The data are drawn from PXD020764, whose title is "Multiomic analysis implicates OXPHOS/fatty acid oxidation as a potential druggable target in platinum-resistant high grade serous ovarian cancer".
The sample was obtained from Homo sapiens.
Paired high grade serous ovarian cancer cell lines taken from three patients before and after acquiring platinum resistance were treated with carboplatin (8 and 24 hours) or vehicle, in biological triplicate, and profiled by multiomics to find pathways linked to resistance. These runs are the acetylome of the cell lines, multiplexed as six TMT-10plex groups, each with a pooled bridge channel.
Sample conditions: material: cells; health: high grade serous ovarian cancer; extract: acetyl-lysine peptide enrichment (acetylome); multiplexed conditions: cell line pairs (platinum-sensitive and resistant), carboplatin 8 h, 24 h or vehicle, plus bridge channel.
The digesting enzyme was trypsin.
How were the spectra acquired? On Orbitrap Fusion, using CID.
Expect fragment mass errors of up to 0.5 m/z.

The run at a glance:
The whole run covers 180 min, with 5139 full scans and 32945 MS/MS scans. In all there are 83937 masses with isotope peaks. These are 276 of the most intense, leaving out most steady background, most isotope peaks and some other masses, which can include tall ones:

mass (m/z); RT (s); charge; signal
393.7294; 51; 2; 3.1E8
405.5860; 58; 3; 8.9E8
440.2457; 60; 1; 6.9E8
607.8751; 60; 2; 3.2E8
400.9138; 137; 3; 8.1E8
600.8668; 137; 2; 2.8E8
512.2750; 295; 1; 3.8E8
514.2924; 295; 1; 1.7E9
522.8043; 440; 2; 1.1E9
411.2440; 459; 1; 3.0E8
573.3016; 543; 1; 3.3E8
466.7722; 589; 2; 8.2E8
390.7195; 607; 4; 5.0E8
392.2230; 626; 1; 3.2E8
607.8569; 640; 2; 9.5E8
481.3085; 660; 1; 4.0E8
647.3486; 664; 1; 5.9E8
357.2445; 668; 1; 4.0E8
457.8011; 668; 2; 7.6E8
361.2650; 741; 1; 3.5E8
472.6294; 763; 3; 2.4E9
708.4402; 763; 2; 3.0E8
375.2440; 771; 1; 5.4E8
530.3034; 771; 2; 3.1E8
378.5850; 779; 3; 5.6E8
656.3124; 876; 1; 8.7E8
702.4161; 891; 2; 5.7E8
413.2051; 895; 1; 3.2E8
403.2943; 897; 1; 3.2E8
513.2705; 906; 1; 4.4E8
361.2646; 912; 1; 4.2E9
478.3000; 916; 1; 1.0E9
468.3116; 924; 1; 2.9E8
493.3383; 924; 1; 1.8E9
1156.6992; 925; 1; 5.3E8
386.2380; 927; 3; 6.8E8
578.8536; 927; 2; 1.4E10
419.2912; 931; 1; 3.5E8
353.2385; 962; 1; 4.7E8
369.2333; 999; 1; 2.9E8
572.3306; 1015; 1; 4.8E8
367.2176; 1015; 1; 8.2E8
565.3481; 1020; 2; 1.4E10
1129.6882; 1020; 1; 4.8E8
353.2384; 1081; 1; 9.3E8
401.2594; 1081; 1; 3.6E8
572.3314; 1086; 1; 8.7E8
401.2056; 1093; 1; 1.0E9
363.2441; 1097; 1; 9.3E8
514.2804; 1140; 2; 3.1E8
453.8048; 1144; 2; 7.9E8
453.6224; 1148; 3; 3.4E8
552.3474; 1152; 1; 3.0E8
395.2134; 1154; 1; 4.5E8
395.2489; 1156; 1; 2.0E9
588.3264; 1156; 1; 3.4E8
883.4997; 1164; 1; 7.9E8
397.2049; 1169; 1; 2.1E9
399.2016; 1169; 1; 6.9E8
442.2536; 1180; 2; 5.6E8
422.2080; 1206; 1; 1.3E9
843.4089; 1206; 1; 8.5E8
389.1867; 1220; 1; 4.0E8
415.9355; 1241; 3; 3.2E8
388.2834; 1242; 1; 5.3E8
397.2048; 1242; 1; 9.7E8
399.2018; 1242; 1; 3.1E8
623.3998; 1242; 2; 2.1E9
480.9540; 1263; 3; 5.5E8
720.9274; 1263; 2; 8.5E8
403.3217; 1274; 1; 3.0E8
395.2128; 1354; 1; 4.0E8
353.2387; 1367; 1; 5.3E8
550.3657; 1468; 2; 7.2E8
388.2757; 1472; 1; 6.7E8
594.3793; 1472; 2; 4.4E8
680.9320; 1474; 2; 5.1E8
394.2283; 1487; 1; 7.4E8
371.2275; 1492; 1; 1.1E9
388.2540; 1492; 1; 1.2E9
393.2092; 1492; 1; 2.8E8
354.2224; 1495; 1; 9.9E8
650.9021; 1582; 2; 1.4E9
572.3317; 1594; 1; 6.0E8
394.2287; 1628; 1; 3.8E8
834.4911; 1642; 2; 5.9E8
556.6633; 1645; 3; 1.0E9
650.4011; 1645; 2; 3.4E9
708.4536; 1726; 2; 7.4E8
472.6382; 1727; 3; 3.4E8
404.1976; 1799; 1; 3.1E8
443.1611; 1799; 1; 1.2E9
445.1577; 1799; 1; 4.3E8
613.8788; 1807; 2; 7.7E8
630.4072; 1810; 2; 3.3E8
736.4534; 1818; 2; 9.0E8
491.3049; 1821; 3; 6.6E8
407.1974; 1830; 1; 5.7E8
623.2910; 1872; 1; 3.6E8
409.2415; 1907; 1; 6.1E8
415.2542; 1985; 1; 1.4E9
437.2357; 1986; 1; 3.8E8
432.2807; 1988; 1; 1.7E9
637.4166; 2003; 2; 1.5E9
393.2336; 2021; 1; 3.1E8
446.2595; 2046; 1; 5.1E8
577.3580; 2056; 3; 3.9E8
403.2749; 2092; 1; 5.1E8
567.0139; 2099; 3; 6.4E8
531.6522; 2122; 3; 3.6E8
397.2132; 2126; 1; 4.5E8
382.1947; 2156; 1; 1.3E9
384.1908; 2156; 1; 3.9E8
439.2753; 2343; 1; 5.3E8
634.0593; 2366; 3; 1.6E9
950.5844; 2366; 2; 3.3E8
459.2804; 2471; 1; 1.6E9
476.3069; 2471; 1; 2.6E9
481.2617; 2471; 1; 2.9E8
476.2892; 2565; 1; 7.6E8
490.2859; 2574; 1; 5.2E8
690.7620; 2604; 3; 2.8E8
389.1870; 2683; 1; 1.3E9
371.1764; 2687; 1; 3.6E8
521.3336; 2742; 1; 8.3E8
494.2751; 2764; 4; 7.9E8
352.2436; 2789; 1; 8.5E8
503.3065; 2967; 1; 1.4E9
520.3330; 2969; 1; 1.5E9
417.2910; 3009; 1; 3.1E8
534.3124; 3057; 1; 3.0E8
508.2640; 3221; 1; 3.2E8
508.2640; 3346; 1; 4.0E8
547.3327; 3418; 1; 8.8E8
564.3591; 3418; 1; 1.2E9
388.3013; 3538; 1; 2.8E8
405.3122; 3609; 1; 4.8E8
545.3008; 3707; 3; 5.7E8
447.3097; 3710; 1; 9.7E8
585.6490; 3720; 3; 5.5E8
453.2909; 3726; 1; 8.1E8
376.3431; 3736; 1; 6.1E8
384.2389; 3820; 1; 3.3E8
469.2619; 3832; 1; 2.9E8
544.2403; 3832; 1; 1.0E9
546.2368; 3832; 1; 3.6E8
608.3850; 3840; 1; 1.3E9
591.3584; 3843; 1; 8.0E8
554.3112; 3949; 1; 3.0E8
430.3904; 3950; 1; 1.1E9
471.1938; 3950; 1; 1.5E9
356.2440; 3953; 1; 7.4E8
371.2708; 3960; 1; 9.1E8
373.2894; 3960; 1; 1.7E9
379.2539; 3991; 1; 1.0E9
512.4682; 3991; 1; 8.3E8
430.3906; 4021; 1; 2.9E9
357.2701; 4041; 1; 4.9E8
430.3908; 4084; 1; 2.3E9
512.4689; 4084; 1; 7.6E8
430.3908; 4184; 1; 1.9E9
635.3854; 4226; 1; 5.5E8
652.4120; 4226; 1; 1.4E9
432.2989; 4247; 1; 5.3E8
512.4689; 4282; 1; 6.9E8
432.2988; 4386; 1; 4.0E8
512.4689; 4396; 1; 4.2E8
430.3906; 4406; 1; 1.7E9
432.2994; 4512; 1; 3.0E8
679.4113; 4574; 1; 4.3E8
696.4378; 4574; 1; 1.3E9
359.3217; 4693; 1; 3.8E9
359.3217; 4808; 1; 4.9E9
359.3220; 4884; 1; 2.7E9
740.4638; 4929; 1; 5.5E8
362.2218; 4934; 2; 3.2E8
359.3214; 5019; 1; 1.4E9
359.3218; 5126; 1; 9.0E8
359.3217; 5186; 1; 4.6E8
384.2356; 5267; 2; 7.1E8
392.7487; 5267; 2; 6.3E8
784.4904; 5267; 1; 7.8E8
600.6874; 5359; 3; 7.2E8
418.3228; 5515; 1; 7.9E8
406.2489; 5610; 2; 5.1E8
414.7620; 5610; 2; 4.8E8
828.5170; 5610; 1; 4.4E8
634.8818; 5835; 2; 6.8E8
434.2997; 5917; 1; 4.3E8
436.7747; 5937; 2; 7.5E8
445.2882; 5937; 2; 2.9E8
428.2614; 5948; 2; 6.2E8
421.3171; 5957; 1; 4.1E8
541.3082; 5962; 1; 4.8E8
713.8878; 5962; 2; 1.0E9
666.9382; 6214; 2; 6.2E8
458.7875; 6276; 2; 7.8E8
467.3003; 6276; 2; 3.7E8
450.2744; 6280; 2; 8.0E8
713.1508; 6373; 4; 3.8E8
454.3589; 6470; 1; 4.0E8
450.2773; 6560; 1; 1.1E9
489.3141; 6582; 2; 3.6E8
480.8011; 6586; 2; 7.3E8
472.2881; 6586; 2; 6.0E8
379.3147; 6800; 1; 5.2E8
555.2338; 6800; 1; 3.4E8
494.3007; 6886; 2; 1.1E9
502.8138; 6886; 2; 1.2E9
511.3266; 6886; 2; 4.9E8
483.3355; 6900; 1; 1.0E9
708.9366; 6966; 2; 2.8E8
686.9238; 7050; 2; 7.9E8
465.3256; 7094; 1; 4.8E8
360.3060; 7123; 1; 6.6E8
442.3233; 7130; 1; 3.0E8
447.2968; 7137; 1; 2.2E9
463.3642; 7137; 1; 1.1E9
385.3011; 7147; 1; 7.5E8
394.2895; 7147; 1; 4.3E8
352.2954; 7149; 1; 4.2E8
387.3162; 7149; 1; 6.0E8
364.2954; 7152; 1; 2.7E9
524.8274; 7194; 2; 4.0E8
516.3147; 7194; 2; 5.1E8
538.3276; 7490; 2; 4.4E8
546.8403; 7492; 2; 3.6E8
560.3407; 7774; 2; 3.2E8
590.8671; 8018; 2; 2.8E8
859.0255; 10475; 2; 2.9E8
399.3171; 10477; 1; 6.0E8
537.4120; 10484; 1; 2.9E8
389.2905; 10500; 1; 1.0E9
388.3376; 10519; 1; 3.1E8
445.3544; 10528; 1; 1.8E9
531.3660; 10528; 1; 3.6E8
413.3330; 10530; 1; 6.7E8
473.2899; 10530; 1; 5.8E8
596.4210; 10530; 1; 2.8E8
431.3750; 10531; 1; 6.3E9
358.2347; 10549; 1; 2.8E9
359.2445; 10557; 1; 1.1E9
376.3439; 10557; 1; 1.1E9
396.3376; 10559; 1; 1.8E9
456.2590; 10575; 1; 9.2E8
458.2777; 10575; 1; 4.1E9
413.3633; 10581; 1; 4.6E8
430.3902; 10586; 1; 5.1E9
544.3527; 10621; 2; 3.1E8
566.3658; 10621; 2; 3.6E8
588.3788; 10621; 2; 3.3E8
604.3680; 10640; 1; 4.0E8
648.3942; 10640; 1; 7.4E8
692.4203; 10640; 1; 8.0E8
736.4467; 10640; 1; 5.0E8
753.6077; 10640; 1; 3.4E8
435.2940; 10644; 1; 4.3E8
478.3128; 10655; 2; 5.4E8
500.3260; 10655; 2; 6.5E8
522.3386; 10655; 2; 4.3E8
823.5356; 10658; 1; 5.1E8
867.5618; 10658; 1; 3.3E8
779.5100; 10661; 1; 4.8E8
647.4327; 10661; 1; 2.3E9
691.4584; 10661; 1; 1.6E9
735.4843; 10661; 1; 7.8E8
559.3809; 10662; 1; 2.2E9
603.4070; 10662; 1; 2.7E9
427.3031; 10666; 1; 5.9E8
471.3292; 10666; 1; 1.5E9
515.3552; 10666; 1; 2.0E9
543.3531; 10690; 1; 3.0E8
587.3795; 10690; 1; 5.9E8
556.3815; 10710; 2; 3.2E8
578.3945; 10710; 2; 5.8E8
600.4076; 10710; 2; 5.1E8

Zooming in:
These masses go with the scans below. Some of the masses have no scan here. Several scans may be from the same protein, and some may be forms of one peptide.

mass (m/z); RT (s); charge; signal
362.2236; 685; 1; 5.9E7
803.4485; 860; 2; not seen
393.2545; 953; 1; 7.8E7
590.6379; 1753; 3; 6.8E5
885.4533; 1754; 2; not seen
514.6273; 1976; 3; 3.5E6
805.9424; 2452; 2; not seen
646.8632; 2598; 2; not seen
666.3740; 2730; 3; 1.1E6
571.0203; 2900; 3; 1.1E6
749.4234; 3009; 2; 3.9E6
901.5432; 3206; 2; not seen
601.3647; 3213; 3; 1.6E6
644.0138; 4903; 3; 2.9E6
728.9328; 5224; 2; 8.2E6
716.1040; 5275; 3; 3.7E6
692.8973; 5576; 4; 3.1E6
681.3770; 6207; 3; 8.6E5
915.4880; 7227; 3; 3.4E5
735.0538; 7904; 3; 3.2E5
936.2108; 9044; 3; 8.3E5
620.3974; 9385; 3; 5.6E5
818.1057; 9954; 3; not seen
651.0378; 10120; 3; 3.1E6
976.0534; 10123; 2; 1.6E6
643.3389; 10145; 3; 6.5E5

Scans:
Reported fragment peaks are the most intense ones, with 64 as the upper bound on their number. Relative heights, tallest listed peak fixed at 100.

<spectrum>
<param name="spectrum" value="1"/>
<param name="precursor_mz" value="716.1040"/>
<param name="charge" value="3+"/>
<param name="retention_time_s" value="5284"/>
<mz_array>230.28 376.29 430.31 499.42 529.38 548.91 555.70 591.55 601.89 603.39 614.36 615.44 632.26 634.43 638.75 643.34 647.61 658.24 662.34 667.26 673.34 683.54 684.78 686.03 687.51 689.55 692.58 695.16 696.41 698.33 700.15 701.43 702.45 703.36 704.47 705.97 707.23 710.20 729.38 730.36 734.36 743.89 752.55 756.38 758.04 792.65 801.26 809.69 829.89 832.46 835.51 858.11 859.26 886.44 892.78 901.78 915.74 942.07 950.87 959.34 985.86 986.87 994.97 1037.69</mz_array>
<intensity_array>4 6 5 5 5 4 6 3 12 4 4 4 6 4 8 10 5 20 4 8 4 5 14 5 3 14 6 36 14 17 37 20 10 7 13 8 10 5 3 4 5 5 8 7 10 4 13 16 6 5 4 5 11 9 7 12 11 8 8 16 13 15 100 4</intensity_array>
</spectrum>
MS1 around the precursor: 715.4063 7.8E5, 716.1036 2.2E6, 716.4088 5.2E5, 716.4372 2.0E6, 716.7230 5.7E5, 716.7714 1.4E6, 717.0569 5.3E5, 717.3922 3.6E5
Call: (+229.16)-SLVNLGGSK(+229.16)SISISVAR [99%]
Labelled peaks: b2 at 430.31, b3 at 529.38, y6-H2O at 614.36, y6 at 632.26, b4 at 643.34, b9²⁺ at 658.24, b10²⁺ at 701.43, y13²⁺ at 752.55, b5 at 756.38, b11²⁺ at 758.04, y14²⁺ at 809.69, y8 at 832.46, b13²⁺ at 858.11, y15²⁺ at 859.26, b14²⁺ at 901.78, y16²⁺ at 915.74, b15-H2O²⁺ at 942.07, b16²⁺ at 986.87

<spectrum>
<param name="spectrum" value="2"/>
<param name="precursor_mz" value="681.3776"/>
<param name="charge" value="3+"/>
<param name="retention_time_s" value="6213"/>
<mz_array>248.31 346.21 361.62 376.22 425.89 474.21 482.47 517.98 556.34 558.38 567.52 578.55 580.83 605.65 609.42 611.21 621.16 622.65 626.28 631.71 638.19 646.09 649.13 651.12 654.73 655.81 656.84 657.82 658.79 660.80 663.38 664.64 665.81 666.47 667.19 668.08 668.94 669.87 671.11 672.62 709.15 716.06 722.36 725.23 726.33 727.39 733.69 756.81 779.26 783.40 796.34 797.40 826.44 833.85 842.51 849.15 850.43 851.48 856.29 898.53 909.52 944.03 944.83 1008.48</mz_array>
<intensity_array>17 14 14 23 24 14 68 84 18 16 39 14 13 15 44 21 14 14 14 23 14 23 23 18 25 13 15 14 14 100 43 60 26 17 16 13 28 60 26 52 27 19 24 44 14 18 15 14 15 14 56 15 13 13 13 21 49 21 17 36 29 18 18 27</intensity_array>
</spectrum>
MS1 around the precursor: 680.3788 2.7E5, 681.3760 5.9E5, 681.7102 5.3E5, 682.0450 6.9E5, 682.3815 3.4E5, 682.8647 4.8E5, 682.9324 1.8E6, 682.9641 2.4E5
Call: (+229.16)-TFMIQIAVLANHQNGR [99%]
Labelled peaks: y3 at 346.21, y4 at 474.21, b8²⁺ at 567.52, b3 at 609.42, y5 at 611.21, y12²⁺ at 660.80, b4 at 722.36, y6 at 725.23, y6 13C at 726.33, y14²⁺ at 783.40, y7 at 796.34, y7 13C at 797.40, b13²⁺ at 849.15, b5 at 850.43, b5 13C at 851.48, y8 at 909.52, y9 at 1008.48

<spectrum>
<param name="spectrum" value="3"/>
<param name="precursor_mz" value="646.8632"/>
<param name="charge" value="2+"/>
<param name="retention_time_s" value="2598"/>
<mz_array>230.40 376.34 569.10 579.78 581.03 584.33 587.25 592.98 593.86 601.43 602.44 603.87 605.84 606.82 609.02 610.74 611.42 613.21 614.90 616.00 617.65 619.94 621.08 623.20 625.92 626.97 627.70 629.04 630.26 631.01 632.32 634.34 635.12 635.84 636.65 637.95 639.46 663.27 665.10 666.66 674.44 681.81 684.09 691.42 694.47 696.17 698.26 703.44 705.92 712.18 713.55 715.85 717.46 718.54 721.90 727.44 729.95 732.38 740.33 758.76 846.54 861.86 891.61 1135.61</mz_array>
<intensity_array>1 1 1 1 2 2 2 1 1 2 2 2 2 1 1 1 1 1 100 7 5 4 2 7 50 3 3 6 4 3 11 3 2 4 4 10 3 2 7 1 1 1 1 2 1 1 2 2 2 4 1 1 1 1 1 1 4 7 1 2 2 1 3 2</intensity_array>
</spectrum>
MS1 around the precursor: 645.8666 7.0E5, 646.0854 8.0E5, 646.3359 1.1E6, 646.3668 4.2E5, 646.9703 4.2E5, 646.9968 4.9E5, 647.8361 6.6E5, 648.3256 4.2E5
Call: no confident match

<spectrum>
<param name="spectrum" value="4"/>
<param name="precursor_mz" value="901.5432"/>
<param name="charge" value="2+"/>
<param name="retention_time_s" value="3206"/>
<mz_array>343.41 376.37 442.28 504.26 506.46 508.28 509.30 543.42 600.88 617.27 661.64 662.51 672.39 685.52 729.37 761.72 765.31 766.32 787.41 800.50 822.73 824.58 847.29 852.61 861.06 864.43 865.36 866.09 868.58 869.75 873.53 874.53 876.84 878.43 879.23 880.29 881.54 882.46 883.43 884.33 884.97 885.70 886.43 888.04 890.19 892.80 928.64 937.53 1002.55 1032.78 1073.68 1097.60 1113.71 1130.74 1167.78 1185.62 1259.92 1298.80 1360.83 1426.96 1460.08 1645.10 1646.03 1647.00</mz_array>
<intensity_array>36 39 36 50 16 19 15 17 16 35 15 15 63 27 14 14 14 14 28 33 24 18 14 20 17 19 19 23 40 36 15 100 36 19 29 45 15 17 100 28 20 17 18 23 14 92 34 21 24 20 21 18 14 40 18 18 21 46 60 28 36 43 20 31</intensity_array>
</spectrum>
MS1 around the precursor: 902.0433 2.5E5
Call: (+229.16)-LVTEQQSK(+42.01)IQK(+229.16) [99%]
Labelled peaks: b1 at 343.41, y1 at 376.37, b2 at 442.28, y2 at 504.26, b3 at 543.42, y3 at 617.27, b4 at 672.39, y4 at 787.41, b5 at 800.50, y5 at 874.53, parent-H2O²⁺ at 892.80, b6 at 928.64, y6 at 1002.55, y7-NH3 at 1113.71, y7 at 1130.74, b8-H2O at 1167.78, b8 at 1185.62, y8 at 1259.92, b9 at 1298.80, y9 at 1360.83, b10 at 1426.96, y10 at 1460.08

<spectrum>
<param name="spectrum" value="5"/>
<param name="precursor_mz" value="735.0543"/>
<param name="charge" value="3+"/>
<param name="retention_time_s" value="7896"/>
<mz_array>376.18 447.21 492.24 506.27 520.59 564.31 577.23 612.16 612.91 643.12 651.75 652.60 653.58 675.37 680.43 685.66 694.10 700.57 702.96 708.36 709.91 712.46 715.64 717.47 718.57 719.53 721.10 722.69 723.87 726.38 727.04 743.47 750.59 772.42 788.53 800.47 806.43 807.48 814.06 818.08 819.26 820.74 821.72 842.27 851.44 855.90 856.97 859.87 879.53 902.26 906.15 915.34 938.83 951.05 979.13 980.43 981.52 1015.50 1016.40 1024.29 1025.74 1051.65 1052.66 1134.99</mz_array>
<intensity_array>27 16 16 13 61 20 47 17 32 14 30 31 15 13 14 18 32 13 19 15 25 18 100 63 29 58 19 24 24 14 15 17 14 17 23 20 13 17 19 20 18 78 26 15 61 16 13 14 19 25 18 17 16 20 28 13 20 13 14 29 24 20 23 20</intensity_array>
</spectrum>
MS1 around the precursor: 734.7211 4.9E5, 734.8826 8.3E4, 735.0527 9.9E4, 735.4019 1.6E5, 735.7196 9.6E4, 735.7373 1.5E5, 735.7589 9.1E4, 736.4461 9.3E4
Call: not identified

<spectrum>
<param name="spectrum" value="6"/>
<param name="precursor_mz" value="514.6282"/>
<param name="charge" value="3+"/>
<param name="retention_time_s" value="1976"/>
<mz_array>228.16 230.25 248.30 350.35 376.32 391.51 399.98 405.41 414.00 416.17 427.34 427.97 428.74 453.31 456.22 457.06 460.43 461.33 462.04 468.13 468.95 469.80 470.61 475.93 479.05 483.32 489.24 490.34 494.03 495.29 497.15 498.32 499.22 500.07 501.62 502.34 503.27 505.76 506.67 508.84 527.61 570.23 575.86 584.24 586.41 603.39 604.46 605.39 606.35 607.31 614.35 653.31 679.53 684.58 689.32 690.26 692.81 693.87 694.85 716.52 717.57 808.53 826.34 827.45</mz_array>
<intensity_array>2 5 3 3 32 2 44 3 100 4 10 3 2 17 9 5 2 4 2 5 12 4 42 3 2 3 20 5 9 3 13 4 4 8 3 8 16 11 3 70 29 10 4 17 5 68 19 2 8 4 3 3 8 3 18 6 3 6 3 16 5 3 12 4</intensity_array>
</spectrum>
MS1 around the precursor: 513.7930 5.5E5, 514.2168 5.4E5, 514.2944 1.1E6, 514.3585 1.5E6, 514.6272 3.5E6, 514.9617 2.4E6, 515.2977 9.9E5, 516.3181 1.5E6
Call: (+229.16)-TENDHINLK(+229.16) [99%]
Labelled peaks: y1 at 376.32, b5²⁺ at 414.00, y5²⁺ at 427.34, b6²⁺ at 470.61, y2 at 489.24, y2 13C at 490.34, parent-H2O³⁺ at 508.84, b7²⁺ at 527.61, b8²⁺ at 584.24, y3-NH3 at 586.41, y3 at 603.39, y3 13C at 604.46, y8²⁺ at 606.35, b4 at 689.32, b4 13C at 690.26, y4 at 716.52, y4 13C at 717.57, b5 at 826.34, b5 13C at 827.45

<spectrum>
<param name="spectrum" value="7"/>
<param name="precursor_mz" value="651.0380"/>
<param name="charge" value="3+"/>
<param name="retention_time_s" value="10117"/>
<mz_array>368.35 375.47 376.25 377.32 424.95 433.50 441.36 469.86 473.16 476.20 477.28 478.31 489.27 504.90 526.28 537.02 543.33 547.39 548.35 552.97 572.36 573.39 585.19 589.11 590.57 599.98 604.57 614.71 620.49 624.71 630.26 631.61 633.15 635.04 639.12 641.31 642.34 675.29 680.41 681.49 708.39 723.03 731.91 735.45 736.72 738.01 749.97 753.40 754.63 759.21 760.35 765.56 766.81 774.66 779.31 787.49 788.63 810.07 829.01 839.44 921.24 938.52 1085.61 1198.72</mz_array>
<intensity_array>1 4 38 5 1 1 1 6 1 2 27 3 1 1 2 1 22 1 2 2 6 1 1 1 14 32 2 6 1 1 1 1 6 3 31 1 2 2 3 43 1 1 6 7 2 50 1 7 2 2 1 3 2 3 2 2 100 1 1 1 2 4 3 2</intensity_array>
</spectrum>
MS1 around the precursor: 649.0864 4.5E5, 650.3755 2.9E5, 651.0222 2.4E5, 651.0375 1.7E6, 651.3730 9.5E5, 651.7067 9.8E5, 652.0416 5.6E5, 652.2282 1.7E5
Call: (+229.16)-DPSYFVFLYLTK(+229.16) [99%]
Labelled peaks: y1 at 376.25, b6²⁺ at 469.86, y2 at 477.28, y2 13C at 478.31, b7²⁺ at 543.33, y3-H2O at 572.36, y3-H2O 13C at 573.39, y3 at 590.57, b8²⁺ at 599.98, b9²⁺ at 681.49, y4-H2O at 735.45, b10²⁺ at 738.01, y4 at 753.40, b11²⁺ at 788.63, b6 at 938.52, b7 at 1085.61

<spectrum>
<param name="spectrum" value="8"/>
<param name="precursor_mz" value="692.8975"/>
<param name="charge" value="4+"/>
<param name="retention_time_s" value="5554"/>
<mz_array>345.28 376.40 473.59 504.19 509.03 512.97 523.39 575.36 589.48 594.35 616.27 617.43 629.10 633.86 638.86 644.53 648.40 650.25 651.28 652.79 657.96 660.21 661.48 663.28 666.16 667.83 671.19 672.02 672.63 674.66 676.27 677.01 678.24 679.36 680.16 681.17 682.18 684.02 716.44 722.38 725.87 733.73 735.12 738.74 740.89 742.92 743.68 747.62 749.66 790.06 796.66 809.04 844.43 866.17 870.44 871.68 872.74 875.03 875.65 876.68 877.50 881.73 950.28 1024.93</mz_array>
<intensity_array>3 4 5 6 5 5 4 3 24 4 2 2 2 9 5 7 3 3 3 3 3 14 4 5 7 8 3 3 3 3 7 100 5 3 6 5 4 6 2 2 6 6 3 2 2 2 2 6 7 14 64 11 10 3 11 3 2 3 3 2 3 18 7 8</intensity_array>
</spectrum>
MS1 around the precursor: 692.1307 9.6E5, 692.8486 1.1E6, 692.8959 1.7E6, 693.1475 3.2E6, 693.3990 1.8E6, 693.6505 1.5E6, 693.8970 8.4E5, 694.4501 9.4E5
Call: (+229.16)-DPFAPLHK(+42.01)PPRPQPPEVAFK(+229.16) [99%]
Labelled peaks: b1 at 345.28, y2 at 523.39, b8²⁺ or b3 at 589.48, y3 at 594.35, y14³⁺ at 633.86, b4 at 660.21, y12²⁺ at 796.66, y19³⁺ at 809.04, b6 at 870.44, y13²⁺ at 881.73

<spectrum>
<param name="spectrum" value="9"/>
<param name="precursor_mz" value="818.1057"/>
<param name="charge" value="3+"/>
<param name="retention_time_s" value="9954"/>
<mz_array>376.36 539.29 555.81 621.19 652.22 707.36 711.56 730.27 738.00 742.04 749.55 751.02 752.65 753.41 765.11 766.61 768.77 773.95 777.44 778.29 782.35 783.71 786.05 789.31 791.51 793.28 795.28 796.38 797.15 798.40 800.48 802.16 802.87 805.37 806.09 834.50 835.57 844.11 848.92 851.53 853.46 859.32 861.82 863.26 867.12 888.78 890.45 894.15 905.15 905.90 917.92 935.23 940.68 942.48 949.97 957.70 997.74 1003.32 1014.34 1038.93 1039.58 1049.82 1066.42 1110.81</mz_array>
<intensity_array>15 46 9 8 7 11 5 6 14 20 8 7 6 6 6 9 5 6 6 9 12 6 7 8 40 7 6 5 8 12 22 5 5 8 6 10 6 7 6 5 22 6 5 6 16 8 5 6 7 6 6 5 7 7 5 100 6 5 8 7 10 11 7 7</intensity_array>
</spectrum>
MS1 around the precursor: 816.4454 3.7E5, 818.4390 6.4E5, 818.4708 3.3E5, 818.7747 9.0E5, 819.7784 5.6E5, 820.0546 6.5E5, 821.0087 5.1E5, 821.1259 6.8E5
Call: (+229.16)-VMGFGLYLMDGSVSNIYK(+229.16) [99%]
Labelled peaks: y1 at 376.36, y2 at 539.29, b8²⁺ at 555.81, b9²⁺ at 621.19, b11²⁺ at 707.36, b12-H2O²⁺ at 742.04, b12²⁺ at 751.02, y4 at 766.61, b13-H2O²⁺ at 791.51, b13²⁺ at 800.48, b6 at 834.50, y5 at 853.46, b16²⁺ at 957.70, y7 at 1039.58

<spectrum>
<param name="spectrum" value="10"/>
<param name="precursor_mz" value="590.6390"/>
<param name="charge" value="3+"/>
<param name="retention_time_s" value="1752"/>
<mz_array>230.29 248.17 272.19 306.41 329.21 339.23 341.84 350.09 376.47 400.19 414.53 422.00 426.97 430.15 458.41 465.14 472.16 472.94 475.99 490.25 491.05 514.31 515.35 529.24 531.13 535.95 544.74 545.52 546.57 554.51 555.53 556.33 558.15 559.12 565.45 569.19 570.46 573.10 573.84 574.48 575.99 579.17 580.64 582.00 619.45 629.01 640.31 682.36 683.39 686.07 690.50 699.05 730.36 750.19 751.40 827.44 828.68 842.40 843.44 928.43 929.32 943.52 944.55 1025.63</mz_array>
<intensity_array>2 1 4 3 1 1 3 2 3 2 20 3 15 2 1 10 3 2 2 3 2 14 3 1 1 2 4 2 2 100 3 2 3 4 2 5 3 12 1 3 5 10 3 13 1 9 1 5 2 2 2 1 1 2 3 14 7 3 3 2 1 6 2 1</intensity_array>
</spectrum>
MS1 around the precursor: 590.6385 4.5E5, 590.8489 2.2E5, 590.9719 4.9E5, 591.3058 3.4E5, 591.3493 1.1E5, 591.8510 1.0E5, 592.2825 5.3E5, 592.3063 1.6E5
Call: (+229.16)-GAGVPAC(+57.02)TPC(+57.02)K(+42.01)QPR [99%]
Labelled peaks: y2 at 272.19, y3 at 400.19, y6²⁺ at 414.53, y7²⁺ at 465.14, b4 at 514.31, b4 13C at 515.35, y8²⁺ at 544.74, y4 at 570.46, y10²⁺ at 629.01, b6 at 682.36, b6 13C at 683.39, y6 at 827.44, b7 at 842.40, y7 at 928.43, y7 13C at 929.32, b8 at 943.52, b8 13C at 944.55

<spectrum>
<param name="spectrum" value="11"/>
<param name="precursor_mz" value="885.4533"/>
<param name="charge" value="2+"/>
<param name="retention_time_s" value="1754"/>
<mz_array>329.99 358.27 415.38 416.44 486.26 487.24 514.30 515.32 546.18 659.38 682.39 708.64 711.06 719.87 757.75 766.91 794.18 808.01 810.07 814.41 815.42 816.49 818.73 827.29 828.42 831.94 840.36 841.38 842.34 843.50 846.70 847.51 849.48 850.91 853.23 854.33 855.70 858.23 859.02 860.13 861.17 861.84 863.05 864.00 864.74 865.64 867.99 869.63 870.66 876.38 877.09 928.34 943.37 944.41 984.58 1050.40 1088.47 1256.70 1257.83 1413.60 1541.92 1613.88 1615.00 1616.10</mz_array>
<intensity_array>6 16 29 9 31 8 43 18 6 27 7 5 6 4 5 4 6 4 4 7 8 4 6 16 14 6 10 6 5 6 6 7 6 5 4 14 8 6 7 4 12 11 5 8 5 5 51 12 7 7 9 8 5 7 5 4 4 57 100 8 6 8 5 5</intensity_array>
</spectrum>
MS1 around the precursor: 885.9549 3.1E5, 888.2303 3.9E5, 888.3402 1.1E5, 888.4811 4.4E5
Same neutral mass as scan 10, at another charge and at about the same time. The peaks in common include that scan's b4, b6, b8, y6 and y7.
Call: (+229.16)-GAGVPAC(+57.02)TPC(+57.02)K(+42.01)QPR [90%]
Labelled peaks: b2 at 358.27, b3 at 415.38, b3 13C at 416.44, a4 at 486.26, b4 at 514.30, b4 13C at 515.32, b6 at 682.39, a7 at 814.41, y6 at 827.29, y7 at 928.34, b8 at 943.37, y8 at 1088.47, y10 at 1256.70

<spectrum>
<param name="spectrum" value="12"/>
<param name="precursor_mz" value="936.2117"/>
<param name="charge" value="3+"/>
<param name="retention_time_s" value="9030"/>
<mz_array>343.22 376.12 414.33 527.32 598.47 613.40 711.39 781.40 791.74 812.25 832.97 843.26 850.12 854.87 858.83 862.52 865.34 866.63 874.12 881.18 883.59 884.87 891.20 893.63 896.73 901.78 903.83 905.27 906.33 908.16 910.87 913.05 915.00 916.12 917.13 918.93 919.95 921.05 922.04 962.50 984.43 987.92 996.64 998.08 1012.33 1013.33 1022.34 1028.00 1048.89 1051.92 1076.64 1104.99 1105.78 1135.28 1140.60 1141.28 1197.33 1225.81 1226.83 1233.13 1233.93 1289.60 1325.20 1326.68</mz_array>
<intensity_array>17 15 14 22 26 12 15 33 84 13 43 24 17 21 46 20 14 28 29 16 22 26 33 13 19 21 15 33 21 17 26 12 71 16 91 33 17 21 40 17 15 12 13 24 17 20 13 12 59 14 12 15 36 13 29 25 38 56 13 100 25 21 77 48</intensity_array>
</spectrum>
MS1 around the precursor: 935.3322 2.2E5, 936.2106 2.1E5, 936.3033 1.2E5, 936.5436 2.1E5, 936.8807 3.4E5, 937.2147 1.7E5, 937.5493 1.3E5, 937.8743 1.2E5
Call: (+229.16)-IALALTAISLGTARPPPSMSAAGLAAR [90%]
Labelled peaks: b1 at 343.22, b2 at 414.33, b3 at 527.32, b4 at 598.47, y13²⁺ at 613.40, b5 at 711.39, b14²⁺ at 791.74, y18²⁺ at 862.52, b7 at 883.59, y20²⁺ at 962.50, b8 at 996.64, y21²⁺ at 998.08, y22²⁺ at 1048.89, y23²⁺ at 1104.99, y24²⁺ at 1140.60, y25²⁺ at 1197.33, y13 at 1225.81, y13 13C at 1226.83, y26²⁺ at 1233.13

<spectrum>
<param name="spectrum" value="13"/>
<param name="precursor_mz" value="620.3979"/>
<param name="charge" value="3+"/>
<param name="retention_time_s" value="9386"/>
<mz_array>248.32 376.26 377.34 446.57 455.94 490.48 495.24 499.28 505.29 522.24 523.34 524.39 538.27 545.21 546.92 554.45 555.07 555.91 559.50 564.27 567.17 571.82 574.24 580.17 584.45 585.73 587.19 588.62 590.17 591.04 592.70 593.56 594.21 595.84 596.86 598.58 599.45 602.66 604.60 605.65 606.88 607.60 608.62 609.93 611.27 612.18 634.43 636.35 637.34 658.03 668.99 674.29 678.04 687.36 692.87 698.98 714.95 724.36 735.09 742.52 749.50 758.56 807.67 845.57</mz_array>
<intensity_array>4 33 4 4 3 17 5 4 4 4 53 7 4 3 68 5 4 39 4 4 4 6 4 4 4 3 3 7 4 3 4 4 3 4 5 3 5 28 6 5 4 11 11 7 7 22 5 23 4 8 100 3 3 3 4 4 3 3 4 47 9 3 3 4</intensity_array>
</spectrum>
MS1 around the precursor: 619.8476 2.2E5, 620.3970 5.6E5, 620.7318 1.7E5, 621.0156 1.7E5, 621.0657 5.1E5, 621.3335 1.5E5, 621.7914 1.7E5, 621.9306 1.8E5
Call: (+229.16)-QPVVASVSLLIFK(+229.16) [98%]
Labelled peaks: y1 at 376.26, y1 13C at 377.34, b8-H2O²⁺ at 490.48, y2-H2O at 505.29, y2 at 523.34, y2 13C at 524.39, b9-H2O²⁺ at 546.92, b9²⁺ at 555.91, b10²⁺ at 612.18, y3 or b4-NH3 at 636.35, b11²⁺ at 668.99, b5 at 724.36, b12²⁺ at 742.52, y4 at 749.50, y5-NH3 at 845.57

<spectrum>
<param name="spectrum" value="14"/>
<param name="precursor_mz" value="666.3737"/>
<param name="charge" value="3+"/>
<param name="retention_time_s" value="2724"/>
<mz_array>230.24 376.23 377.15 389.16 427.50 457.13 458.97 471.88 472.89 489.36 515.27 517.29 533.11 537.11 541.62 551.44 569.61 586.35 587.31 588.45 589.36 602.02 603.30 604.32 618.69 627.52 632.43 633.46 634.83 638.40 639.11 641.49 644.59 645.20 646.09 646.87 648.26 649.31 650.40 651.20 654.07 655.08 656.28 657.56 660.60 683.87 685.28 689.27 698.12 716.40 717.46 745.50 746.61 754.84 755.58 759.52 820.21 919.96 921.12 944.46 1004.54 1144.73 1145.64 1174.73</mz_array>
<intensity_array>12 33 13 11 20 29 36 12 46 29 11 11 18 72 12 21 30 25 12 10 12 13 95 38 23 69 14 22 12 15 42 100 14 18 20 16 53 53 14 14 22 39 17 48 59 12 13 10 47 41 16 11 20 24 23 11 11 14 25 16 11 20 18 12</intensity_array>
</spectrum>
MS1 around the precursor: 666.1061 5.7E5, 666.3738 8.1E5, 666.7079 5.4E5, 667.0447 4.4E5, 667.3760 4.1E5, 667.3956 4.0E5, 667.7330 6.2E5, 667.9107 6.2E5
Against scan 6, the neutral mass is about 455.24 Da heavier. Recurring here: scan 6's y1, y2, y3 and y4. Moved by the same mass, divided by the ion's charge: that scan's b5²⁺ to 641.49 (b9²⁺ here), b6²⁺ to 698.12 (b10²⁺ here), b7²⁺ to 754.84 (b11²⁺ here).
Call: (+229.16)-EGVK(+42.01)TENDHINLK(+229.16) [99%]
Labelled peaks: y1 at 376.23, y2 at 489.36, b3 or b7²⁺ at 515.27, y3-NH3 at 586.35, y3-NH3 13C at 587.31, y3 at 603.30, y3 13C at 604.32, b9-H2O²⁺ at 632.43, b9²⁺ at 641.49, parent-H2O³⁺ at 660.60, b4 at 685.28, b10²⁺ at 698.12, y4 at 716.40, y4 13C at 717.46, b11²⁺ at 754.84, y12²⁺ at 820.21

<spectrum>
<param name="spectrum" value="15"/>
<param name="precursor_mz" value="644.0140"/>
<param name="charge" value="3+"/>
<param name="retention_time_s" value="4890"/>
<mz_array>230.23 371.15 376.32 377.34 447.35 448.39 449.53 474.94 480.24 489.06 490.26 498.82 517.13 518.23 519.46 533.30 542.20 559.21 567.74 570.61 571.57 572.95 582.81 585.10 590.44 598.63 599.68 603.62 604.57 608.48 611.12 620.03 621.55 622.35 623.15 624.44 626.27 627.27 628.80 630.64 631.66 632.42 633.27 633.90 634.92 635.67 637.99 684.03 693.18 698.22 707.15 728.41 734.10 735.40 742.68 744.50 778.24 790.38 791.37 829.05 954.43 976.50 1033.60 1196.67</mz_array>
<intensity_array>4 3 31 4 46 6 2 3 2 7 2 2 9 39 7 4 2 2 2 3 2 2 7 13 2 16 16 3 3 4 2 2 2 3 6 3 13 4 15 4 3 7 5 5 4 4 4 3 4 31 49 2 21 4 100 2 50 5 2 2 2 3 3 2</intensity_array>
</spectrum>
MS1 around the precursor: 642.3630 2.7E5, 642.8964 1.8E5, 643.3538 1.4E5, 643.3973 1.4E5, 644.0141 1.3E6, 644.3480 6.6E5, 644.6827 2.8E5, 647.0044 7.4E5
Call: (+229.16)-HLYFWGYSEAAK(+229.16) [99%]
Labelled peaks: y1 at 376.32, y1 13C at 377.34, y2 at 447.35, y2 13C at 448.39, b2 at 480.24, b6²⁺ at 517.13, y3 at 518.23, b7²⁺ at 598.63, b3-NH3 at 626.27, b3-NH3 13C at 627.27, b9²⁺ at 707.15, y5 or b10-NH3²⁺ at 734.10, b10²⁺ at 742.68, b11²⁺ at 778.24, b4 at 790.38, b4 13C at 791.37, y7 at 954.43, b5 at 976.50, b6 at 1033.60, b7 at 1196.67

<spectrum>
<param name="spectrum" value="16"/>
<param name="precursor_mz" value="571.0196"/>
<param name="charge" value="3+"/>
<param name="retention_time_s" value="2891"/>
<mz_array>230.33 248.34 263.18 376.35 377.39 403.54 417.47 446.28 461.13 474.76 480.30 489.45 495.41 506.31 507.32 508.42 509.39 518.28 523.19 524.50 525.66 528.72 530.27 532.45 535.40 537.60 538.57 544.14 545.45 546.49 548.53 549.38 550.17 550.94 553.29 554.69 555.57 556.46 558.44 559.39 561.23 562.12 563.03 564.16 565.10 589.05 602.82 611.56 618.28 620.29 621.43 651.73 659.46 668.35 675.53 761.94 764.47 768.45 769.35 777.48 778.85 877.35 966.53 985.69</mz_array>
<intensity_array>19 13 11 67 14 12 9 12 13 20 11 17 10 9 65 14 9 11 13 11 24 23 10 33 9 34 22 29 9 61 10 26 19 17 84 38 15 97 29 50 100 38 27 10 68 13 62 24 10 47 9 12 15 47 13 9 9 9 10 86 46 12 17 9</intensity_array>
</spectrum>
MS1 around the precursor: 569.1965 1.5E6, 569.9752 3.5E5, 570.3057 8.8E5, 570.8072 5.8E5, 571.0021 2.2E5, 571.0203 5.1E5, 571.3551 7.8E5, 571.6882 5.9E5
Call: (+229.16)-RHTPLSK(+42.01)LMK(+229.16) [99%]
Labelled peaks: y1 at 376.35, y1 13C at 377.39, a2 at 495.41, b2-NH3 at 506.31, y2 at 507.32, y2 13C at 508.42, b2 at 523.19, b7²⁺ at 546.49, parent-H2O³⁺ at 565.10, b8²⁺ at 602.82, y3 at 620.29, y3 13C at 621.43, b9²⁺ at 668.35, y5 at 877.35

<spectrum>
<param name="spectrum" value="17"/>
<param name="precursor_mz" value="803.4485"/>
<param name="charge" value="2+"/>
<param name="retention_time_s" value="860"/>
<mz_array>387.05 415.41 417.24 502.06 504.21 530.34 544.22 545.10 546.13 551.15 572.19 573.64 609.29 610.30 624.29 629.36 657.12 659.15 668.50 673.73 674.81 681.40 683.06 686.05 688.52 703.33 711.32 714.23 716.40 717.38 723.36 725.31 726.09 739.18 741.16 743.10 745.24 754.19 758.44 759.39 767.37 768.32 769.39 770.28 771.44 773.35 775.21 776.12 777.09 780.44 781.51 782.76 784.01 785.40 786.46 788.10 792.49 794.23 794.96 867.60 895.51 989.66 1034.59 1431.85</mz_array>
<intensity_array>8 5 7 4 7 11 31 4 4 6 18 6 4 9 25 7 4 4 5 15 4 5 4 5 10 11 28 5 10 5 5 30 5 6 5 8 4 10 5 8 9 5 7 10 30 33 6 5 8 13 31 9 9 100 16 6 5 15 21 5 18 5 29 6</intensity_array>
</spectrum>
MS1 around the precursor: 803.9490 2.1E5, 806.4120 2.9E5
Call: (+229.16)-EGRPPEPTPAK(+42.01)R [90%]
Labelled peaks: a3 at 544.22, b3 at 572.19, y11²⁺ at 624.29, y6 at 711.32, b11²⁺ at 716.40, parent-H2O²⁺ at 794.23, b6 at 895.51, y9 at 1034.59, b11 at 1431.85

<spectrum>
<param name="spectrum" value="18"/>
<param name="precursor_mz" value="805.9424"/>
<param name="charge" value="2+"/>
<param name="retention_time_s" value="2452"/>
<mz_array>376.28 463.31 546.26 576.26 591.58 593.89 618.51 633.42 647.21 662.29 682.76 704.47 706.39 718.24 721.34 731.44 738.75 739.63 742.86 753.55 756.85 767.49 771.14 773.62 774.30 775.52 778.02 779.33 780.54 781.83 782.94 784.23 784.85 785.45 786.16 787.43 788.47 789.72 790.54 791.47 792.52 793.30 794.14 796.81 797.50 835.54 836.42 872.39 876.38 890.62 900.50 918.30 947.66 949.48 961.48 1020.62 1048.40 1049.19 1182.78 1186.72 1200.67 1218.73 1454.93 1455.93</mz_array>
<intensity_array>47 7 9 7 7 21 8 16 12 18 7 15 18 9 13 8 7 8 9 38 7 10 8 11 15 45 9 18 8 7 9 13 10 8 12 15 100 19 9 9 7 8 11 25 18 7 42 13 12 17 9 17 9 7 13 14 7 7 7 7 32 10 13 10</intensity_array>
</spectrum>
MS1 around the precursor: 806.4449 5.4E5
Call: (+229.16)-AQYEDIAQK(+229.16)S [99%]
Labelled peaks: y2 at 463.31, y3 at 591.58, y4 at 662.29, b4-NH3 at 704.47, b4 at 721.34, b9²⁺ at 753.55, y5 at 775.52, parent-H2O²⁺ at 796.81, b5 at 836.42, y6 at 890.62, b6 at 949.48, b7 at 1020.62, y8 at 1182.78

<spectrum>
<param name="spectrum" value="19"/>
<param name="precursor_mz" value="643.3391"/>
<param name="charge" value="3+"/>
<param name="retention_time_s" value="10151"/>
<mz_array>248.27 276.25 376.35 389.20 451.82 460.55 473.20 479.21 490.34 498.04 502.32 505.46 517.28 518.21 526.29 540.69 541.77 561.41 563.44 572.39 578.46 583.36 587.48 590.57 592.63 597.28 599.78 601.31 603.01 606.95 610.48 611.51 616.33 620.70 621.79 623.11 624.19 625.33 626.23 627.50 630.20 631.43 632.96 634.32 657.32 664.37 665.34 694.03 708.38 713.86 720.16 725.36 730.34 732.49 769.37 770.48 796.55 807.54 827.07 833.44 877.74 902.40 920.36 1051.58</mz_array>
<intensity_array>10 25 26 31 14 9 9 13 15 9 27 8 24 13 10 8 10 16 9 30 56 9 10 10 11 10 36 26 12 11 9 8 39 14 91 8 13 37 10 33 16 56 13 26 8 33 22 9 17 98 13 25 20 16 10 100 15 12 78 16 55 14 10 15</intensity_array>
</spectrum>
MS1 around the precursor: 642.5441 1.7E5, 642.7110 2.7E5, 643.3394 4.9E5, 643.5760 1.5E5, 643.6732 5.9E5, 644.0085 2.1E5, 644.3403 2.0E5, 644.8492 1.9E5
Call: (+229.16)-LC(+57.02)C(+57.02)GLSMFEVILTR [99%]
Labelled peaks: y2 at 276.25, y3 at 389.20, y4 at 502.32, b7²⁺ at 526.29, y5-H2O at 583.36, b8²⁺ at 599.78, y5 at 601.31, b9²⁺ at 664.37, b10²⁺ or y12²⁺ at 713.86, b4 at 720.16, y6 at 730.34, b11²⁺ at 770.48, b12²⁺ at 827.07, b5 at 833.44, b13²⁺ at 877.74, b6-H2O at 902.40, b6 at 920.36, b7 at 1051.58

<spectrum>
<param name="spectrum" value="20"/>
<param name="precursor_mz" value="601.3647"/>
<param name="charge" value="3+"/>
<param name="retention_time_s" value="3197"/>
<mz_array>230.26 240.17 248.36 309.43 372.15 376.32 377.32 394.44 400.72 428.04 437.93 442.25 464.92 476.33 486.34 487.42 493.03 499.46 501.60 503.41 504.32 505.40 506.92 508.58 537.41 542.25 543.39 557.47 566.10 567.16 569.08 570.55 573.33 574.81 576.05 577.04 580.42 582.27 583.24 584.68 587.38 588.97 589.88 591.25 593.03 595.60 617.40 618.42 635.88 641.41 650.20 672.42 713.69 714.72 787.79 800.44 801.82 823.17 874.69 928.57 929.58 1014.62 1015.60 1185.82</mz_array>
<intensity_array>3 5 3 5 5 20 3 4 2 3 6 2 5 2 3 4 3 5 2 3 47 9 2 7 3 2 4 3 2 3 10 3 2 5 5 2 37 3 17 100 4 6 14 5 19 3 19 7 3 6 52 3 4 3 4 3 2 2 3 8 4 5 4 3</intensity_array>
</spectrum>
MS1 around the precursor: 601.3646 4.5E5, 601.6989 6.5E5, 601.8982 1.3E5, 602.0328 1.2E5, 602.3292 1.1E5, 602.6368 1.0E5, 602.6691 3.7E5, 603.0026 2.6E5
Same neutral mass as scan 4, at another charge and at about the same time. Shared peaks include scan 4's b4, b5, b6, b8, y1, y2, y3 and y5.
Call: (+229.16)-LVTEQQSK(+42.01)IQK(+229.16) [99%]
Labelled peaks: y1 at 376.32, y1 13C at 377.32, y5²⁺ at 437.93, b2 at 442.25, y2-H2O at 486.34, y2 at 504.32, y2 13C at 505.40, b3 at 543.39, y7²⁺ at 566.10, b8²⁺ at 593.03, y3 at 617.40, y3 13C at 618.42, b9²⁺ at 650.20, b4 at 672.42, b5 at 800.44, y5 at 874.69, b6 at 928.57, b6 13C at 929.58, b8 at 1185.82

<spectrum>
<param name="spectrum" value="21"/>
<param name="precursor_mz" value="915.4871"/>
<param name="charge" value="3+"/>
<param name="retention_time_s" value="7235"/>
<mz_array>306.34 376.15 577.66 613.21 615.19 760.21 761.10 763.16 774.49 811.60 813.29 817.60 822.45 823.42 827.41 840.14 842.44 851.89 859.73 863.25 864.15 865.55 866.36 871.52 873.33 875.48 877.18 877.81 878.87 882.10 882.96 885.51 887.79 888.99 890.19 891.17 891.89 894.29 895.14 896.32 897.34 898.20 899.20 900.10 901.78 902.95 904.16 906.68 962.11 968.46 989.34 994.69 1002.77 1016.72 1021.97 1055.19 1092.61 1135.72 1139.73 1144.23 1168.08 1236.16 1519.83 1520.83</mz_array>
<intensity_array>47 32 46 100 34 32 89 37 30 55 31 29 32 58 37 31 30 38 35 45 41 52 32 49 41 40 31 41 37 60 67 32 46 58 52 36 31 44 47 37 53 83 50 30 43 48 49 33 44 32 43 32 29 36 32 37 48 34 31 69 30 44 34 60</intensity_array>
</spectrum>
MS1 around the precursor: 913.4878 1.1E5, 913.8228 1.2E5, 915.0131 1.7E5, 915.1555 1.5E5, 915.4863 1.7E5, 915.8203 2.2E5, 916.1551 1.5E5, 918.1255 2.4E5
Call: not identified

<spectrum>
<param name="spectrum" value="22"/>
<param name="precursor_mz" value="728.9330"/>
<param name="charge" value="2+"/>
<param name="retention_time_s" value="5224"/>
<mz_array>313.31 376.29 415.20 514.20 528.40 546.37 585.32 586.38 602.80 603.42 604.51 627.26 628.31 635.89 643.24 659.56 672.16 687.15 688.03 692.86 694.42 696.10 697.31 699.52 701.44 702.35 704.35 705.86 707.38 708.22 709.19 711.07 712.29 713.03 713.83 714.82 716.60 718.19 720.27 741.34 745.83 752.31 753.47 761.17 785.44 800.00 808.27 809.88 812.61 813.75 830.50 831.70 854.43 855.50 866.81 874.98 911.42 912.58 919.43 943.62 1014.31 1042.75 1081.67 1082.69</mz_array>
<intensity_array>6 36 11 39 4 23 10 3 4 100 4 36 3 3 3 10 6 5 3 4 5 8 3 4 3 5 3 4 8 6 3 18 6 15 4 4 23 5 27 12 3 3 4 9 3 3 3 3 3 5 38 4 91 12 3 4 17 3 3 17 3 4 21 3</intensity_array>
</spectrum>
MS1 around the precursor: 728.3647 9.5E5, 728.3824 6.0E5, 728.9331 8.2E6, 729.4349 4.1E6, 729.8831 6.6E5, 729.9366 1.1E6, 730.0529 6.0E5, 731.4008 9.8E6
Call: (+42.01)-ATAEVLNIGK(+42.01)K(+229.16) [99%]
Labelled peaks: y1 at 376.29, b4 at 415.20, b5 at 514.20, y2-H2O at 528.40, y2 at 546.37, y3-H2O at 585.32, y3 at 603.42, y3 13C at 604.51, b6 at 627.26, b6 13C at 628.31, y4-NH3 at 699.52, y4 at 716.60, b7 at 741.34, y5 at 830.50, y5 13C at 831.70, b8 at 854.43, b8 13C at 855.50, b9 at 911.42, b9 13C at 912.58, y6 at 943.62, y7 at 1042.75, b10 at 1081.67, b10 13C at 1082.69

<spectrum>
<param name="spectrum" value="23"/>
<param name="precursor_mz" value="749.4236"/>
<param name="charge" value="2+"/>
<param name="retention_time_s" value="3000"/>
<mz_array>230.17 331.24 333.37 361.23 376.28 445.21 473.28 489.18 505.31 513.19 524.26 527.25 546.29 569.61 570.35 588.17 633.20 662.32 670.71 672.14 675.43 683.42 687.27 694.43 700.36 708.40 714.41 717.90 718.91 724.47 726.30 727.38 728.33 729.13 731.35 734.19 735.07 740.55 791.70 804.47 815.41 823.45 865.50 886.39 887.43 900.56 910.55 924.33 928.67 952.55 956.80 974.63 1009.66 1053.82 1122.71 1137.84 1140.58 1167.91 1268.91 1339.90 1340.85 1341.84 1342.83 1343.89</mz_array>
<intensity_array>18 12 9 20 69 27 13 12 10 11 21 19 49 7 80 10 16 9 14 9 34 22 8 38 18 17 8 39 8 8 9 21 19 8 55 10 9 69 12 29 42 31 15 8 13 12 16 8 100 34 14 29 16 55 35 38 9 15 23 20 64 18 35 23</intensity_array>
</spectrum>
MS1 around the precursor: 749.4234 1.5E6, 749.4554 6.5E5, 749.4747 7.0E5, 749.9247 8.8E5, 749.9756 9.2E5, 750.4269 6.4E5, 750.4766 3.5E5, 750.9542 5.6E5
Call: (+229.16)-MYK(+42.01)EEGLK(+229.16) [99%]
Labelled peaks: a1 at 333.37, b1 at 361.23, y1 at 376.28, b6²⁺ at 505.31, b2 at 524.26, y3 at 546.29, y7²⁺ at 569.61, y4 at 675.43, b3 at 694.43, parent-H2O²⁺ at 740.55, y5 at 804.47, b4 at 823.45, b5 at 952.55, y6 at 974.63, b6 at 1009.66, b7 at 1122.71, y7 at 1137.84

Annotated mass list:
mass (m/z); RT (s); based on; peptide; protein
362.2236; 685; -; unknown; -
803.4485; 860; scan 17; (+229.16)-EGRPPEPTPAK(+42.01)R; SRRM2
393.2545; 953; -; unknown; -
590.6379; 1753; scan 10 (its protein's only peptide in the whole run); (+229.16)-GAGVPAC(+57.02)TPC(+57.02)K(+42.01)QPR; FBXL17 (rests on one peptide)
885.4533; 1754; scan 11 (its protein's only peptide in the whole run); (+229.16)-GAGVPAC(+57.02)TPC(+57.02)K(+42.01)QPR; FBXL17 (rests on one peptide)
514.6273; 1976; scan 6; (+229.16)-TENDHINLK(+229.16); SUMO3
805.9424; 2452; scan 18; (+229.16)-AQYEDIAQK(+229.16)S; KRT1 (or a close relative), a contaminant
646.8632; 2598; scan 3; unknown; -
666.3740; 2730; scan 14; (+229.16)-EGVK(+42.01)TENDHINLK(+229.16); SUMO3
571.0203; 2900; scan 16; (+229.16)-RHTPLSK(+42.01)LMK(+229.16); SUMO3 (or a close relative)
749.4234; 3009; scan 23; (+229.16)-MYK(+42.01)EEGLK(+229.16); SLC25A3
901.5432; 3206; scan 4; (+229.16)-LVTEQQSK(+42.01)IQK(+229.16); KMT2D
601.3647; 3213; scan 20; (+229.16)-LVTEQQSK(+42.01)IQK(+229.16); KMT2D
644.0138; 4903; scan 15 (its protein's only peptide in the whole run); (+229.16)-HLYFWGYSEAAK(+229.16); MGST2 (rests on one peptide)
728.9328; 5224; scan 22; (+42.01)-ATAEVLNIGK(+42.01)K(+229.16); PAICS
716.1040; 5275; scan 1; (+229.16)-SLVNLGGSK(+229.16)SISISVAR; KRT1 (or a close relative), a contaminant
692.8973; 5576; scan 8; (+229.16)-DPFAPLHK(+42.01)PPRPQPPEVAFK(+229.16); KMT2D
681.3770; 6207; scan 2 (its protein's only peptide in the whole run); (+229.16)-TFMIQIAVLANHQNGR; ANAPC10 (rests on one peptide)
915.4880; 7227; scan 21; unknown; -
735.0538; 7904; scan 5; unknown; -
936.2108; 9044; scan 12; (+229.16)-IALALTAISLGTARPPPSMSAAGLAAR; SRRM2
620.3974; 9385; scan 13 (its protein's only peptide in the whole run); (+229.16)-QPVVASVSLLIFK(+229.16); MECR (rests on one peptide)
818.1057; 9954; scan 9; (+229.16)-VMGFGLYLMDGSVSNIYK(+229.16); CYFIP1
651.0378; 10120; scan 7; (+229.16)-DPSYFVFLYLTK(+229.16); PREPL
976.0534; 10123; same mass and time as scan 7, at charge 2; (+229.16)-DPSYFVFLYLTK(+229.16); PREPL
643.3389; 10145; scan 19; (+229.16)-LC(+57.02)C(+57.02)GLSMFEVILTR; CYFIP1 (or a close relative)

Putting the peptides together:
- Scans 1 and 18: 2 peptides of Keratin, type II cytoskeletal 1 (KRT1, P04264), a common contaminant. These scans cover residues 66-82 and 356-365 of its 644 residues.
- Scans 4, 8 and 20: 2 peptides of Histone-lysine N-methyltransferase 2D (KMT2D, O14686). These scans cover residues 2461-2480 and 3566-3576 of its 5537 residues.
- Scans 6, 14 and 16: 3 peptides of Small ubiquitin-related modifier 3 (SUMO3, P55854). These scans cover residues 8-20 and 35-44 of its 103 residues. 1 of the peptides could also come from a close relative.
- Scans 9 and 19: 2 peptides of Cytoplasmic FMR1-interacting protein 1 (CYFIP1, Q7L576). These scans cover residues 266-283 and 1086-1099 of its 1253 residues. 1 of the peptides could also come from a close relative.
- Scans 12 and 17: 2 peptides of Serine/arginine repetitive matrix protein 2 (SRRM2, Q9UQ35). These scans cover residues 2181-2207 and 2592-2603 of its 2752 residues.